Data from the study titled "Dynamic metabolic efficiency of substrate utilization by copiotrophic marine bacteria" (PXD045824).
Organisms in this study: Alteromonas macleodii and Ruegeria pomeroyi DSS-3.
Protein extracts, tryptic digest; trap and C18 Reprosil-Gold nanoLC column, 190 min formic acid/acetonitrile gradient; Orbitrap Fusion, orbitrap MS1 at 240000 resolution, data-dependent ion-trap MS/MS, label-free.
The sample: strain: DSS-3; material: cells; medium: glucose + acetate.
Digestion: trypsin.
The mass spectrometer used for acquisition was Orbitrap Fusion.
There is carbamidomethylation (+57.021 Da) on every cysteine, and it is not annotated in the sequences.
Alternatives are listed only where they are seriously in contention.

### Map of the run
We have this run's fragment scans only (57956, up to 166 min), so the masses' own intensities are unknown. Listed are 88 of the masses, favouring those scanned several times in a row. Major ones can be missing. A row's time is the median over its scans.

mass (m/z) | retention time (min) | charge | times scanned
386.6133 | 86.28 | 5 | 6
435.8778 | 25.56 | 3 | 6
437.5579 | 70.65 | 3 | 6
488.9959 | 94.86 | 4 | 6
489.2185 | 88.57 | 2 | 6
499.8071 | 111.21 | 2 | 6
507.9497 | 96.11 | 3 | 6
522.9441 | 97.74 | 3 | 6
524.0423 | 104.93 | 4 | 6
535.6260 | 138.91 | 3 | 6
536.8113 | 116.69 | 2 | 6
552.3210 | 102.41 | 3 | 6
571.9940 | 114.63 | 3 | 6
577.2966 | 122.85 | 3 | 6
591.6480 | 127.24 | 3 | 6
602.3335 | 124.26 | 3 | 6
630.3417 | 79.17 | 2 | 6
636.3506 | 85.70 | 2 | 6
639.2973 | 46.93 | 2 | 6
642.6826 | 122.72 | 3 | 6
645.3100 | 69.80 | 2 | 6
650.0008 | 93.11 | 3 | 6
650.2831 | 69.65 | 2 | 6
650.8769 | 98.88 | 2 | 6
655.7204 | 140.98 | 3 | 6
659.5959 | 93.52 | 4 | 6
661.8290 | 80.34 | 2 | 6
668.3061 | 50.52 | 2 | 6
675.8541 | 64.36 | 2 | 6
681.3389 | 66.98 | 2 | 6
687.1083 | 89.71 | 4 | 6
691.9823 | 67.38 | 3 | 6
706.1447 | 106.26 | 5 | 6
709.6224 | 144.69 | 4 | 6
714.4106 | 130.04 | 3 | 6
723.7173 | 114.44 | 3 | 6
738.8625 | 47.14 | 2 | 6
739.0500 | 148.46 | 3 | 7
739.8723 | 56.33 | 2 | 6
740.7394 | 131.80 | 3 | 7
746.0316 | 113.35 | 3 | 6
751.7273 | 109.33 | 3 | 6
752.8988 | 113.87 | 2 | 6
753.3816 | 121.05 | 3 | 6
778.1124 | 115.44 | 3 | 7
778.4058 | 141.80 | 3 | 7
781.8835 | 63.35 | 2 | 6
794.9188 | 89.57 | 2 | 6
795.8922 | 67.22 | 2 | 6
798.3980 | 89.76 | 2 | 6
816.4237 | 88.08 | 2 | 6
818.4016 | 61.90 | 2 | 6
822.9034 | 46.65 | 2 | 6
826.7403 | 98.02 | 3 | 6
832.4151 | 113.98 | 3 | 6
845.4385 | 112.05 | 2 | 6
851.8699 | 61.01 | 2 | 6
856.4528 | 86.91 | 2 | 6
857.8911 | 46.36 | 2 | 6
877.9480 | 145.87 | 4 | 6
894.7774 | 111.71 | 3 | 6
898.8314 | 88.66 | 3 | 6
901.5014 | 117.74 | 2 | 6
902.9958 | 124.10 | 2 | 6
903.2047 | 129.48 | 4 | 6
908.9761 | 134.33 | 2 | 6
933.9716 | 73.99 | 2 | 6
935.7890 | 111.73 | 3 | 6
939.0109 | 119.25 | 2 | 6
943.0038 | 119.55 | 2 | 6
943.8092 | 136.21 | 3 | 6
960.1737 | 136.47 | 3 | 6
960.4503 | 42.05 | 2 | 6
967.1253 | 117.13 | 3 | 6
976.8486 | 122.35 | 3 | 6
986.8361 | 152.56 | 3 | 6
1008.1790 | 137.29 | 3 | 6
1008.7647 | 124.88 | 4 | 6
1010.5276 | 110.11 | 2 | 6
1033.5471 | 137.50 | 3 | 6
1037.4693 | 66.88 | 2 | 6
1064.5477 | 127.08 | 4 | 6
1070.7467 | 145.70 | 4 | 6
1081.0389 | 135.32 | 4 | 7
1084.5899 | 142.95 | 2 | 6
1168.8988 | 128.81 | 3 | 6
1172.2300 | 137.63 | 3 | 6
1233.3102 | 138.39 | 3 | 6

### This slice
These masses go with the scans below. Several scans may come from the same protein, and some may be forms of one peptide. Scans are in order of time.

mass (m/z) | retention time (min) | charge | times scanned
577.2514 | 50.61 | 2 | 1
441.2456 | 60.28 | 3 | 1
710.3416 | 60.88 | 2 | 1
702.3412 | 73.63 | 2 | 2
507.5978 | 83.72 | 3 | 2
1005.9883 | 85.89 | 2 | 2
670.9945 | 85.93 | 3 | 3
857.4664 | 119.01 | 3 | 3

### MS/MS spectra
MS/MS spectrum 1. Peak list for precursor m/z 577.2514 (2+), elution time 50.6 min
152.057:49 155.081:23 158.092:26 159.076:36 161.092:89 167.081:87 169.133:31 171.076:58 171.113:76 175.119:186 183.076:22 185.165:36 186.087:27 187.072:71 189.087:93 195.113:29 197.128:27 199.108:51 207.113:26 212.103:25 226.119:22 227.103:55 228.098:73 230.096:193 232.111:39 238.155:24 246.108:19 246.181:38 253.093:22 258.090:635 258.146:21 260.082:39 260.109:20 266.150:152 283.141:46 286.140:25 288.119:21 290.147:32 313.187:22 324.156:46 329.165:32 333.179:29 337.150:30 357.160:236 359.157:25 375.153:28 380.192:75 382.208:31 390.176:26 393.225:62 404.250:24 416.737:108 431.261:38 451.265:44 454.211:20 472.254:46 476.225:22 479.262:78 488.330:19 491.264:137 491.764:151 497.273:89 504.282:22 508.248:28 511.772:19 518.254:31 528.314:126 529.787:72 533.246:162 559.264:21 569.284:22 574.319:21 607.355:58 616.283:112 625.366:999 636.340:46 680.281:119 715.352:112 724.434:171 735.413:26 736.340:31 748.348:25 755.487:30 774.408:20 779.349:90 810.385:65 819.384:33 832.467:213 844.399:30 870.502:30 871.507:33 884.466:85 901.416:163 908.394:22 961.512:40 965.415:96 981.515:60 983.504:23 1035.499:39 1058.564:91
Peptide: STGEVM(ox)GWDR (prob. 99%)
Source protein: Carbamoyl phosphate synthase large chain (carB, Q5LUX9)
Assignments: {"158.092": "y1-NH3", "161.092": "a2", "171.076": "b2-H2O", "175.119": "y1", "189.087": "b2", "228.098": "b3-H2O", "246.108": "b3", "290.147": "y2", "375.153": "b4", "390.176": "y6(2+)", "476.225": "y3", "533.246": "y4", "616.283": "y5-CH4SO", "680.281": "y5", "715.352": "y6-CH4SO", "779.349": "y6", "844.399": "y7-CH4SO", "901.416": "y8-CH4SO", "908.394": "y7", "965.415": "y8"}
Likely also present: AVPCVPPGQVK (2+), giving b2 171.113, y2 246.181, y4 431.261, y5 528.314, y6 625.366, y7 724.434, y8 884.466, y9 981.515

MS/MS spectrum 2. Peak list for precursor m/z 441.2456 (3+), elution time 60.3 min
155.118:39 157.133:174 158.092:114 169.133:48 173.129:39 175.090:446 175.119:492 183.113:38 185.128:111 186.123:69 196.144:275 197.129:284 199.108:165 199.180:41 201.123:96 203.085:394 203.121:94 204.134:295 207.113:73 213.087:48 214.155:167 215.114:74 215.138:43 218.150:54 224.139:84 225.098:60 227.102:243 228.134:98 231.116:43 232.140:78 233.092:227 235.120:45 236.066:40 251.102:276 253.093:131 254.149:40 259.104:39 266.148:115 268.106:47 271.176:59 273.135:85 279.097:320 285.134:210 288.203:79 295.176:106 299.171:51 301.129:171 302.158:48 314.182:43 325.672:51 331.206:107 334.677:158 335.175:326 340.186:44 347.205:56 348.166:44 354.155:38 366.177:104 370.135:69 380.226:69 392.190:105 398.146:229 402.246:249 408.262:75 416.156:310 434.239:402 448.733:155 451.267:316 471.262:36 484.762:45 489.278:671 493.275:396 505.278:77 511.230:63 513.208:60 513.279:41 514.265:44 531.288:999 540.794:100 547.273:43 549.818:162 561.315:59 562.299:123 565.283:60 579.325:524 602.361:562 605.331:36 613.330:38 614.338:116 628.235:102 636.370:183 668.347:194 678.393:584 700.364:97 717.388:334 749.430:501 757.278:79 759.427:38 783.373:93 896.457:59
Peptide: QIALLDHPSTAR (prob. 99%)
Source protein: High-affinity zinc uptake system protein ZnuA (znuA, Q5LUR6)
Assignments: {"158.092": "y1-NH3", "175.119": "y1", "214.155": "a2", "224.139": "b2-H2O", "266.148": "y5(2+)", "295.176": "b3-H2O", "325.672": "y6-H2O(2+)", "334.677": "y6(2+)", "347.205": "y3", "366.177": "internal LDH", "392.190": "y7(2+)", "408.262": "b4-H2O", "434.239": "y4", "448.733": "y8(2+)", "505.278": "y9(2+)", "513.279": "y5-H2O", "514.265": "y5-NH3", "531.288": "y5", "540.794": "y10(2+)", "636.370": "b6-H2O", "668.347": "y6", "783.373": "y7", "896.457": "y8"}
Likely also present: MAVQYLR (2+), giving b2 203.085, y2 288.203, y3 451.267, y4 579.325, y5 678.393, y6 749.430

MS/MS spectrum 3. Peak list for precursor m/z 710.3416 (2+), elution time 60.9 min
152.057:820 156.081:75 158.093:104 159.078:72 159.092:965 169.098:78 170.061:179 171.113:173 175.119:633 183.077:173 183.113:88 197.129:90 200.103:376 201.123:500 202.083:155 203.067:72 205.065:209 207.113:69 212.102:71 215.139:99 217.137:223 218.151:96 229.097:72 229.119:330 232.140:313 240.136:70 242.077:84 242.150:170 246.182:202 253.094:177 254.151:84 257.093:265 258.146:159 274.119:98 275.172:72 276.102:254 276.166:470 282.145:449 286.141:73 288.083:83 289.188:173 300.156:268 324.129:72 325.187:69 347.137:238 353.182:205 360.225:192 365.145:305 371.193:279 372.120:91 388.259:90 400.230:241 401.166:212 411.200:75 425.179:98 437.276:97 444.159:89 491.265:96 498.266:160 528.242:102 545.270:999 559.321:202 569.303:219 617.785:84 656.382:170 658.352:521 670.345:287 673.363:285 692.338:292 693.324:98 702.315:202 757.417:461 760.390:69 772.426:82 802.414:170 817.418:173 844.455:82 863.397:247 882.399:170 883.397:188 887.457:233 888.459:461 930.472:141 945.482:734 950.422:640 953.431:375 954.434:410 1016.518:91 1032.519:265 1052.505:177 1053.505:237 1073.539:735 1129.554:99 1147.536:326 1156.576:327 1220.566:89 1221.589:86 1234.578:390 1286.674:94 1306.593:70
Peptide: AQM(ox)GAGMVLPSEGR (prob. 99%)
Source protein: Carbamoyl phosphate synthase large chain (carB, Q5LUX9)
Assignments: {"158.093": "y1-NH3", "175.119": "y1", "183.077": "b2-NH3", "200.103": "b2", "232.140": "y2", "276.102": "internal M(ox)GA", "347.137": "b3", "411.200": "b5-CH4SO", "528.242": "y5-NH3", "545.270": "y5", "658.352": "y6", "757.417": "y7", "888.459": "y8", "945.482": "y9", "1016.518": "y10", "1073.539": "y11", "1156.576": "y12-CH4SO", "1220.566": "y12"}
Likely also present: WSDGSAFTAHDVK (2+), giving y2 246.182, b2 274.119, y4 498.266, y5 569.303, y7 817.418, y11 1147.536

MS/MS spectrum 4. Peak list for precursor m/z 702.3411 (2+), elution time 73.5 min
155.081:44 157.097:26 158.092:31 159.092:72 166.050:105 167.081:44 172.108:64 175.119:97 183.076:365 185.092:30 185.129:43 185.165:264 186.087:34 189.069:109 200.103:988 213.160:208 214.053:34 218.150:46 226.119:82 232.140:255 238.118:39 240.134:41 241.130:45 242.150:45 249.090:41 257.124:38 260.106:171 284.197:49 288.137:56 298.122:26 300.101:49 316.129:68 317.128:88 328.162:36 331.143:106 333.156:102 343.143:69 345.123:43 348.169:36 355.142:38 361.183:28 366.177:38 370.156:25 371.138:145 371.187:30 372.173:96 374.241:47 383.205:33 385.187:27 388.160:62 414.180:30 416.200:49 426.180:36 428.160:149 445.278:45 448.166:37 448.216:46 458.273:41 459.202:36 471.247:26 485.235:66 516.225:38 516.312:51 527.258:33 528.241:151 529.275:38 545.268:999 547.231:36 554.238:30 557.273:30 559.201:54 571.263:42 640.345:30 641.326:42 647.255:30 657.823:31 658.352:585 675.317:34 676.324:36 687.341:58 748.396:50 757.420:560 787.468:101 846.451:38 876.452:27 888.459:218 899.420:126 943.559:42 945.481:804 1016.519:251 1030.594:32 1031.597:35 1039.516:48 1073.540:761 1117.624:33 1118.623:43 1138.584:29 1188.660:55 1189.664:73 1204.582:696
Against scan 3, this peptide measures about 16.00 Da lighter. The peaks in common include scan 3's y2, y5, y6, y7, y8, y9, y10 and y11. Shifted by that mass: that scan's b3 to 331.143, y12 to 1204.582.
Peptide: AQMGAGMVLPSEGR (prob. 99%)
Source protein: Carbamoyl phosphate synthase large chain (carB, Q5LUX9)
Assignments: {"157.097": "internal PS-CO", "158.092": "y1-NH3", "167.081": "internal PS-H2O", "172.108": "a2", "175.119": "y1", "183.076": "b2-NH3", "185.092": "internal PS", "185.165": "internal VL-CO", "186.087": "internal GAG", "189.069": "internal MG", "200.103": "b2", "213.160": "internal VL", "232.140": "y2", "260.106": "internal QM", "288.137": "internal GMV", "317.128": "internal QMG", "331.143": "b3", "361.183": "y3", "370.156": "b4-H2O", "371.138": "b4-NH3", "388.160": "b4", "448.216": "y4", "459.202": "b5", "516.225": "b6", "527.258": "y5-H2O", "528.241": "y5-NH3", "545.268": "y5", "640.345": "y6-H2O", "641.326": "y6-NH3", "657.823": "y13-H2O(2+)", "658.352": "y6", "757.420": "y7", "888.459": "y8", "945.481": "y9", "1016.519": "y10", "1073.540": "y11", "1204.582": "y12"}
Likely also present: EKDGVPLKVVYQTSTNAVR (3+), giving y7 748.396, y8 876.452, y9 1039.516, y10 1138.584

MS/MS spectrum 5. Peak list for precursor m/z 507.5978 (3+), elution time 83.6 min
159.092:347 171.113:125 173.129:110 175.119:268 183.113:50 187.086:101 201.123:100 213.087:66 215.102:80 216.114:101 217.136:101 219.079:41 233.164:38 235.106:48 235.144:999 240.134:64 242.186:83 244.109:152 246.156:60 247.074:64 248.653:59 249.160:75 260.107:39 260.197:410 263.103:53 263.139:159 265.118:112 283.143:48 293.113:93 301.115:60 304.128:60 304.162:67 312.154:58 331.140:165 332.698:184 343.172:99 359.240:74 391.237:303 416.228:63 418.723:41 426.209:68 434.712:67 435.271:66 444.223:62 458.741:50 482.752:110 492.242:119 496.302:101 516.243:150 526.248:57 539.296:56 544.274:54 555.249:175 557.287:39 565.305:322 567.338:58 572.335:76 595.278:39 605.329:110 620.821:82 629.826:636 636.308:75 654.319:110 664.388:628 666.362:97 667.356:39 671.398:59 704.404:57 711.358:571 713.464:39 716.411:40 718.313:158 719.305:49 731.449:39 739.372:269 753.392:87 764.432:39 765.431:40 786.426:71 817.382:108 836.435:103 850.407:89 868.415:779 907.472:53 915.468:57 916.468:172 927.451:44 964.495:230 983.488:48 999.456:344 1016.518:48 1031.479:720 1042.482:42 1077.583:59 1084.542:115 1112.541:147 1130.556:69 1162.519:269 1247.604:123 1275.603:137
Peptide: VYEGRPDVVDMLK (prob. 70%) or VYEGRPDVDVMLK (prob. 25%)
The order of two neighbouring residues is in doubt.
Source protein: Carbamoyl phosphate synthase large chain (carB, Q5LUX9), if the peptide is right
Assignments, taking the likeliest candidate: {"235.144": "a2", "242.186": "y2-H2O", "260.197": "y2", "263.139": "b2", "312.154": "internal PDV", "343.172": "b6-NH3(2+)", "391.237": "y3", "426.209": "internal GRPD", "458.741": "y8(2+)", "526.248": "internal PDVVD", "565.305": "y10(2+)", "605.329": "y5", "620.821": "y11-H2O(2+)", "629.826": "y11(2+)", "704.404": "y6", "711.358": "y12(2+)", "817.382": "b7", "1112.541": "b10-H2O", "1130.556": "b10"}
Likely also present: GTYLATEDVHFIR (3+), giving y1 175.119, y3 435.271, y5 671.398, y6 786.426, y7 915.468, y8 1016.518

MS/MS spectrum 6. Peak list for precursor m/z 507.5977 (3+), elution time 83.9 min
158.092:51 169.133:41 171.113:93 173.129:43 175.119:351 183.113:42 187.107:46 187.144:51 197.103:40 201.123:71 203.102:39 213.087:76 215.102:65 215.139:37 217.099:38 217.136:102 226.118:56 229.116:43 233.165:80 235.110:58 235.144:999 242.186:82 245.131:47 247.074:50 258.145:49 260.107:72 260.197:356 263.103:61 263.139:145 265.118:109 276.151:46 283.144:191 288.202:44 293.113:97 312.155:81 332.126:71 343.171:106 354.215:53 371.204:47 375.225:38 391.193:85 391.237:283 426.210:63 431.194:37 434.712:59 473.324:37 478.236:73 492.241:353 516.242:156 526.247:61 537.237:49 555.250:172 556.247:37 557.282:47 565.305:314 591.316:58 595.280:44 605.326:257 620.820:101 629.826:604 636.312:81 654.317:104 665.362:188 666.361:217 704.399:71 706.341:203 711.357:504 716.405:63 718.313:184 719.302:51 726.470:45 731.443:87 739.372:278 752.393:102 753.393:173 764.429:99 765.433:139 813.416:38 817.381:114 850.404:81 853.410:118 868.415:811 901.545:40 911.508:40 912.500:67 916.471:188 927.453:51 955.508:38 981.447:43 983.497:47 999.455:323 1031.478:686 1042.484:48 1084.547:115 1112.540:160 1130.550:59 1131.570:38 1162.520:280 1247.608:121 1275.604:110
Peptide: VYEGRPDVVDMLK (prob. 75%) or VYEGRPDVDVMLK (prob. 25%)
The order of two neighbouring residues is in doubt.
Source protein: Carbamoyl phosphate synthase large chain (carB, Q5LUX9), if the peptide is right
Assignments, taking the likeliest candidate: {"235.144": "a2", "242.186": "y2-H2O", "245.131": "b2-H2O", "260.197": "y2", "263.139": "b2", "312.155": "internal PDV", "343.171": "b6-NH3(2+)", "391.237": "y3", "426.210": "internal GRPD", "431.194": "b4-H2O", "526.247": "internal PDVVD", "565.305": "y10(2+)", "605.326": "y5", "620.820": "y11-H2O(2+)", "629.826": "y11(2+)", "704.399": "y6", "711.357": "y12(2+)", "817.381": "b7", "1112.540": "b10-H2O", "1130.550": "b10"}

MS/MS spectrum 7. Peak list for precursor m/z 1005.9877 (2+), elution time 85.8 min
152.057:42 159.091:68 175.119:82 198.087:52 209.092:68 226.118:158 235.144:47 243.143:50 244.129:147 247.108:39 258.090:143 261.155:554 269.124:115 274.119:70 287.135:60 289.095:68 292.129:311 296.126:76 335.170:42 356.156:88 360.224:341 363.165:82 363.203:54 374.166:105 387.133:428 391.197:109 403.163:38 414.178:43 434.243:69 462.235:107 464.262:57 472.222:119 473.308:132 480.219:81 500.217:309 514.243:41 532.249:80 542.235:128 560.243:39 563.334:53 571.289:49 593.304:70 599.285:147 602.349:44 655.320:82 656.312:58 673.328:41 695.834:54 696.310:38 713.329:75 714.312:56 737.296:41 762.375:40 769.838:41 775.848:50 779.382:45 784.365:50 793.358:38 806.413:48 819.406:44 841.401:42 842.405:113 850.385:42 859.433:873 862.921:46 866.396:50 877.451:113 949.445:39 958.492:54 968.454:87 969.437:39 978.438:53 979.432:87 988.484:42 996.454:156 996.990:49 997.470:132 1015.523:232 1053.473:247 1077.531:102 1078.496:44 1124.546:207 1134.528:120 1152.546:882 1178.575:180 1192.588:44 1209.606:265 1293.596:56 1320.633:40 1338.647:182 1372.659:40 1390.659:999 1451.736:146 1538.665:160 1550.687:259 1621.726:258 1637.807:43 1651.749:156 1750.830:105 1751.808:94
Peptide: GTQSWLEGHGVPCEIVNK (prob. 99%)
Source protein: Carbamoyl phosphate synthase large chain (carB, Q5LUX9)
Assignments: {"159.091": "imm(W)", "243.143": "y2-H2O", "244.129": "y2-NH3", "258.090": "internal PC", "261.155": "y2", "269.124": "b3-H2O", "274.119": "internal SW", "287.135": "b3", "356.156": "b4-H2O", "360.224": "y3", "374.166": "b4", "387.133": "internal PCE", "403.163": "internal CEI", "414.178": "internal GVPC", "473.308": "y4", "500.217": "internal PCEI", "532.249": "a5", "542.235": "b5-H2O", "560.243": "b5", "599.285": "internal PCEIV", "602.349": "y5", "655.320": "b6-H2O", "673.328": "b6", "696.310": "b13-H2O(2+)", "713.329": "internal PCEIVN", "762.375": "y6", "769.838": "b14(2+)", "784.365": "b7-H2O", "819.406": "y14(2+)", "842.405": "y7-NH3", "859.433": "y7", "862.921": "y15(2+)", "958.492": "y8", "968.454": "a9", "978.438": "b9-H2O", "979.432": "b9-NH3", "996.454": "b9", "996.990": "precursor-H2O(2+)", "997.470": "precursor-NH3(2+)", "1015.523": "y9", "1053.473": "b10", "1124.546": "a11", "1134.528": "b11-H2O", "1152.546": "b11", "1192.588": "y11-NH3", "1209.606": "y11", "1320.633": "y12-H2O", "1338.647": "y12", "1451.736": "y13", "1538.665": "b14", "1637.807": "y14", "1651.749": "b15", "1750.830": "b16"}
Likely also present: GAYVACPDTAEANEVFAAR (2+), giving y1 175.119, b3 292.129, b4 391.197, b5 462.235, y4 464.262, y7 806.413, y8 877.451, y10 1077.531, y11 1178.575, y13 1390.659, y14 1550.687, y15 1621.726

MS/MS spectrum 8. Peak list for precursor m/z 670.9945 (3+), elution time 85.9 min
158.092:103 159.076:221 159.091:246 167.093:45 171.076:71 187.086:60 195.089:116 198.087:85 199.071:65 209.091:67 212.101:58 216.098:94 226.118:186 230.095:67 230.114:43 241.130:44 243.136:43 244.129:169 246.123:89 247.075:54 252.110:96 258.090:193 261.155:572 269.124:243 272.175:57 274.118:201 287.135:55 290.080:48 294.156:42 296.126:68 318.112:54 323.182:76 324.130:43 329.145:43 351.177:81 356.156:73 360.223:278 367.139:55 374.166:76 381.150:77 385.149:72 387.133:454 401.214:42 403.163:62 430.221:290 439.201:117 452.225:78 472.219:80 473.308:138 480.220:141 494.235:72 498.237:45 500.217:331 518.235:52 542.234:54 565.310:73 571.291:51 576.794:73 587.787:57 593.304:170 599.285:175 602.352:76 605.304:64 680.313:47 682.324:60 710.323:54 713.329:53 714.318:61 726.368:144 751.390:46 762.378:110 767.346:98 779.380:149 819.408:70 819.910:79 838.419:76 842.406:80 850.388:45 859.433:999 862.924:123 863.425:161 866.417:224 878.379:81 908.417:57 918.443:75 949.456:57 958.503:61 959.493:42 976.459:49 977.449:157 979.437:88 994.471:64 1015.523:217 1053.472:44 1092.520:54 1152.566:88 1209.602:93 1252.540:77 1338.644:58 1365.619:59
Same neutral mass as scan 7, at another charge and at about the same time. Recurring here: scan 7's y6, y7, y8, y9, y11, y12, y14(2+) and y15(2+).
Peptide: GTQSWLEGHGVPCEIVNK (prob. 99%)
Source protein: Carbamoyl phosphate synthase large chain (carB, Q5LUX9)
Assignments: {"159.076": "b2", "159.091": "imm(W)", "167.093": "internal GH-CO", "195.089": "internal GH", "198.087": "internal QS-H2O", "212.101": "internal TQ-H2O", "216.098": "internal QS", "230.095": "internal PC-CO", "230.114": "internal TQ", "244.129": "y2-NH3", "246.123": "internal SW-CO", "252.110": "internal GHG", "258.090": "internal PC", "261.155": "y2", "269.124": "b3-H2O", "274.118": "internal SW", "287.135": "b3", "290.080": "internal CE", "294.156": "internal HGV", "324.130": "internal EGH", "351.177": "internal GHGV", "356.156": "b4-H2O", "360.223": "y3", "374.166": "b4", "381.150": "internal EGHG", "387.133": "internal PCE", "403.163": "internal CEI", "430.221": "y7(2+)", "473.308": "y4", "500.217": "internal PCEI", "518.235": "b10-H2O(2+)", "542.234": "b5-H2O", "576.794": "y10(2+)", "599.285": "internal PCEIV", "602.352": "y5", "605.304": "y11(2+)", "713.329": "internal PCEIVN", "726.368": "y13(2+)", "762.378": "y6", "819.408": "y14(2+)", "819.910": "y14(2+) M+1", "842.406": "y7-NH3", "859.433": "y7", "862.924": "y15(2+)", "863.425": "y15(2+) M+1", "918.443": "y16-NH3(2+)", "958.503": "y8", "1015.523": "y9", "1053.472": "b10", "1209.602": "y11", "1338.644": "y12"}

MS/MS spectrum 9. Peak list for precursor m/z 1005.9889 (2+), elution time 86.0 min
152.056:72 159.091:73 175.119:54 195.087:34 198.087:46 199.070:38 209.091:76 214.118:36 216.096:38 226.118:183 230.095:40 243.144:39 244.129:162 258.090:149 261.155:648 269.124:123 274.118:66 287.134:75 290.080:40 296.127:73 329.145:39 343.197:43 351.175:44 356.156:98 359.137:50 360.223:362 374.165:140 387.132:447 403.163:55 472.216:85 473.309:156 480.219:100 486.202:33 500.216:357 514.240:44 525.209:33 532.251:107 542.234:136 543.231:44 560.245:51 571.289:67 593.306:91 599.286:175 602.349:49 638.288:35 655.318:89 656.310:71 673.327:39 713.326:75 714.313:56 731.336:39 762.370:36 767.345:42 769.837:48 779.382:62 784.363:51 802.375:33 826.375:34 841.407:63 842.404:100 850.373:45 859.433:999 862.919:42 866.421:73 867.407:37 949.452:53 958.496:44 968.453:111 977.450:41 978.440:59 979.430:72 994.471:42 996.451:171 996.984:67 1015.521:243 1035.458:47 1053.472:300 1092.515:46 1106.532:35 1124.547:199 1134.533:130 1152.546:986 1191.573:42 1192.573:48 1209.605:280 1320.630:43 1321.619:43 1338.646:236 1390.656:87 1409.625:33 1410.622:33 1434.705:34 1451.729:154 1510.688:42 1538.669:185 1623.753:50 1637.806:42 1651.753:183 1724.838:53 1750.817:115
The same neutral mass as scan 8, at another charge and at about the same time. Recurring here: scan 8's y4, y5, y7, y8, y9, y11, y12 and y15(2+).
Peptide: GTQSWLEGHGVPCEIVNK (prob. 99%)
Source protein: Carbamoyl phosphate synthase large chain (carB, Q5LUX9)
Assignments: {"159.091": "imm(W)", "195.087": "internal GH", "198.087": "internal QS-H2O", "214.118": "internal VN", "216.096": "internal QS", "230.095": "internal PC-CO", "243.144": "y2-H2O", "244.129": "y2-NH3", "258.090": "internal PC", "261.155": "y2", "269.124": "b3-H2O", "274.118": "internal SW", "287.134": "b3", "290.080": "internal CE", "343.197": "y3-NH3", "351.175": "internal GHGV", "356.156": "b4-H2O", "360.223": "y3", "374.165": "b4", "387.132": "internal PCE", "403.163": "internal CEI", "473.309": "y4", "486.202": "internal VPCE", "500.216": "internal PCEI", "532.251": "a5", "542.234": "b5-H2O", "560.245": "b5", "599.286": "internal PCEIV", "602.349": "y5", "655.318": "b6-H2O", "673.327": "b6", "713.326": "internal PCEIVN", "769.837": "b14(2+)", "784.363": "b7-H2O", "802.375": "b7", "826.375": "b15(2+)", "842.404": "y7-NH3", "859.433": "y7", "862.919": "y15(2+)", "867.407": "b16-NH3(2+)", "958.496": "y8", "968.453": "a9", "978.440": "b9-H2O", "979.430": "b9-NH3", "996.451": "b9", "996.984": "precursor-H2O(2+)", "1015.521": "y9", "1035.458": "b10-H2O", "1053.472": "b10", "1124.547": "a11", "1134.533": "b11-H2O", "1152.546": "b11", "1192.573": "y11-NH3", "1209.605": "y11", "1320.630": "y12-H2O", "1321.619": "y12-NH3", "1338.646": "y12", "1409.625": "b13", "1410.622": "b13 M+1", "1434.705": "y13-NH3", "1451.729": "y13", "1538.669": "b14", "1623.753": "a15", "1637.806": "y14", "1651.753": "b15", "1724.838": "y15", "1750.817": "b16"}

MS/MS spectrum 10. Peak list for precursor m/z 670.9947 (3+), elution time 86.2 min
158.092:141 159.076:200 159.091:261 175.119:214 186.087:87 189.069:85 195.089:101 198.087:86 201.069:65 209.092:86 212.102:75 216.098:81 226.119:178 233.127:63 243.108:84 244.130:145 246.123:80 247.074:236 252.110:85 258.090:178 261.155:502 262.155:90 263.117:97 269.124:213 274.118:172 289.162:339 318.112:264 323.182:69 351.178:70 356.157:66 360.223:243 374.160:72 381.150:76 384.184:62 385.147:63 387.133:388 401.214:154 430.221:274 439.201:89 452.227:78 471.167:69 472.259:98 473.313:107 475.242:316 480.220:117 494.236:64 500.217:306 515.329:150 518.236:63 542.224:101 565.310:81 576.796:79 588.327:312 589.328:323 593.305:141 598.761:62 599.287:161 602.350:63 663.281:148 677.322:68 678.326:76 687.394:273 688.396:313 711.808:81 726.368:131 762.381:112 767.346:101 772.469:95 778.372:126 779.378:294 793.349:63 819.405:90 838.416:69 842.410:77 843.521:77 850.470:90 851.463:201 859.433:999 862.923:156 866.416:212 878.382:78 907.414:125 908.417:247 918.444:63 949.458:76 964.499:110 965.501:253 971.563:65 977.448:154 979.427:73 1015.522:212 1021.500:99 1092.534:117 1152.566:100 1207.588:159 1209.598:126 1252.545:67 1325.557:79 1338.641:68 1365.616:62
Same precursor as scan 8 and at about the same time. Shared peaks include scan 8's y7(2+), y9, y10(2+), y11, y12, y13(2+), y14(2+) and y15(2+).
Peptide: GTQSWLEGHGVPCEIVNK (prob. 99%)
Source protein: Carbamoyl phosphate synthase large chain (carB, Q5LUX9)
Assignments: {"159.076": "b2", "159.091": "imm(W)", "244.130": "y2-NH3", "252.110": "internal GHG", "261.155": "y2", "269.124": "b3-H2O", "351.178": "internal GHGV", "356.157": "b4-H2O", "360.223": "y3", "381.150": "internal EGHG", "387.133": "internal PCE", "430.221": "y7(2+)", "473.313": "y4", "500.217": "internal PCEI", "518.236": "b10-H2O(2+)", "576.796": "y10(2+)", "599.287": "internal PCEIV", "602.350": "y5", "726.368": "y13(2+)", "762.381": "y6", "819.405": "y14(2+)", "842.410": "y7-NH3", "859.433": "y7", "862.923": "y15(2+)", "918.444": "y16-NH3(2+)", "979.427": "b9-NH3", "1015.522": "y9", "1209.598": "y11", "1338.641": "y12"}

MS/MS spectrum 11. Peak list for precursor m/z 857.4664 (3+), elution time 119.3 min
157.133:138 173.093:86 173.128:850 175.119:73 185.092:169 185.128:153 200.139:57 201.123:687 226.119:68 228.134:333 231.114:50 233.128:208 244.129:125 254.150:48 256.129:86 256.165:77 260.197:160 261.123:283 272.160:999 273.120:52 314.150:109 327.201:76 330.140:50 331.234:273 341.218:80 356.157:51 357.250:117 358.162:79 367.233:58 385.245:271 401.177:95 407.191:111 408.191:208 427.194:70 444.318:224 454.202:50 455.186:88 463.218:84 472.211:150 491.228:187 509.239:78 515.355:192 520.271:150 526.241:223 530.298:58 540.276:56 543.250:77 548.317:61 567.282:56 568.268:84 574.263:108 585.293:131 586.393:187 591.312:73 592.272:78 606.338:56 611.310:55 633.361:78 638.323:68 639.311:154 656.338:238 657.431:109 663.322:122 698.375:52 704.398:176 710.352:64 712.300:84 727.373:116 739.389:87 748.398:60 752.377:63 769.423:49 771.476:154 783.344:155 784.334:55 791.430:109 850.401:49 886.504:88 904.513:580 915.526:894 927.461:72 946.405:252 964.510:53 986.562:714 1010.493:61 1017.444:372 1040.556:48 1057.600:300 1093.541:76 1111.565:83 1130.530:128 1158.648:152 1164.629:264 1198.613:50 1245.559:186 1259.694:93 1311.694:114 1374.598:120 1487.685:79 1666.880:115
Peptide: SIALYDKIPYFTTAAGSNAAALAIK (prob. 99%)
Source protein: Carbamoyl phosphate synthase large chain (carB, Q5LUX9)
Assignments: {"157.133": "internal IA-CO", "173.093": "internal TA", "173.128": "a2", "185.128": "internal IA", "201.123": "b2", "233.128": "internal PY-CO", "244.129": "internal DK", "254.150": "b3-H2O", "256.165": "internal AAL", "260.197": "y2", "261.123": "internal PY", "272.160": "b3", "273.120": "internal SNA", "327.201": "internal AAAL", "330.140": "internal AGSN", "331.234": "y3", "357.250": "a4", "367.233": "b4-H2O", "385.245": "b4", "407.191": "internal YDK", "408.191": "internal PYF", "444.318": "y4", "463.218": "internal ALYD", "509.239": "internal PYFT", "515.355": "y5", "530.298": "b5-H2O", "586.393": "y6", "657.431": "y7", "748.398": "b13-H2O(2+)", "771.476": "y8", "791.430": "b7", "886.504": "b8-H2O", "904.513": "b8", "915.526": "y10", "986.562": "y11", "1057.600": "y12", "1158.648": "y13", "1164.629": "b10", "1259.694": "y14", "1311.694": "b11", "1666.880": "y17"}
Likely also present: INLEDIAYAADMGYR (2+), giving y1 175.119, b2 228.134, b3 341.218, y4 526.241, b6 698.375, y7 783.344, y8 946.405, y9 1017.444, y10 1130.530, y11 1245.559, y12 1374.598, y13 1487.685

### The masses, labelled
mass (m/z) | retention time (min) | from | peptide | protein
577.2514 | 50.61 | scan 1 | STGEVM(ox)GWDR | carB
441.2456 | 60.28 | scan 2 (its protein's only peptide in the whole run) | QIALLDHPSTAR | znuA (rests on one peptide)
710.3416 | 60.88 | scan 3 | AQM(ox)GAGMVLPSEGR | carB
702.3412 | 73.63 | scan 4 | AQMGAGMVLPSEGR | carB
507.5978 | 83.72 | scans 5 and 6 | VYEGRPDVVDMLK (uncertain) | carB, if the peptide is right
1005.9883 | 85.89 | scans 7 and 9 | GTQSWLEGHGVPCEIVNK | carB
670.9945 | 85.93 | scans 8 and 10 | GTQSWLEGHGVPCEIVNK | carB
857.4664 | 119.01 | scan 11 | SIALYDKIPYFTTAAGSNAAALAIK | carB

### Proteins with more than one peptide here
- Scans 1, 3, 4, 7, 8, 9, 10 and 11: 4 peptides of Carbamoyl phosphate synthase large chain (carB, Q5LUX9). These scans cover residues 965-974, 983-996, 1029-1046 and 1084-1108 of its 1122 residues. Scans 5 and 6 may belong here too.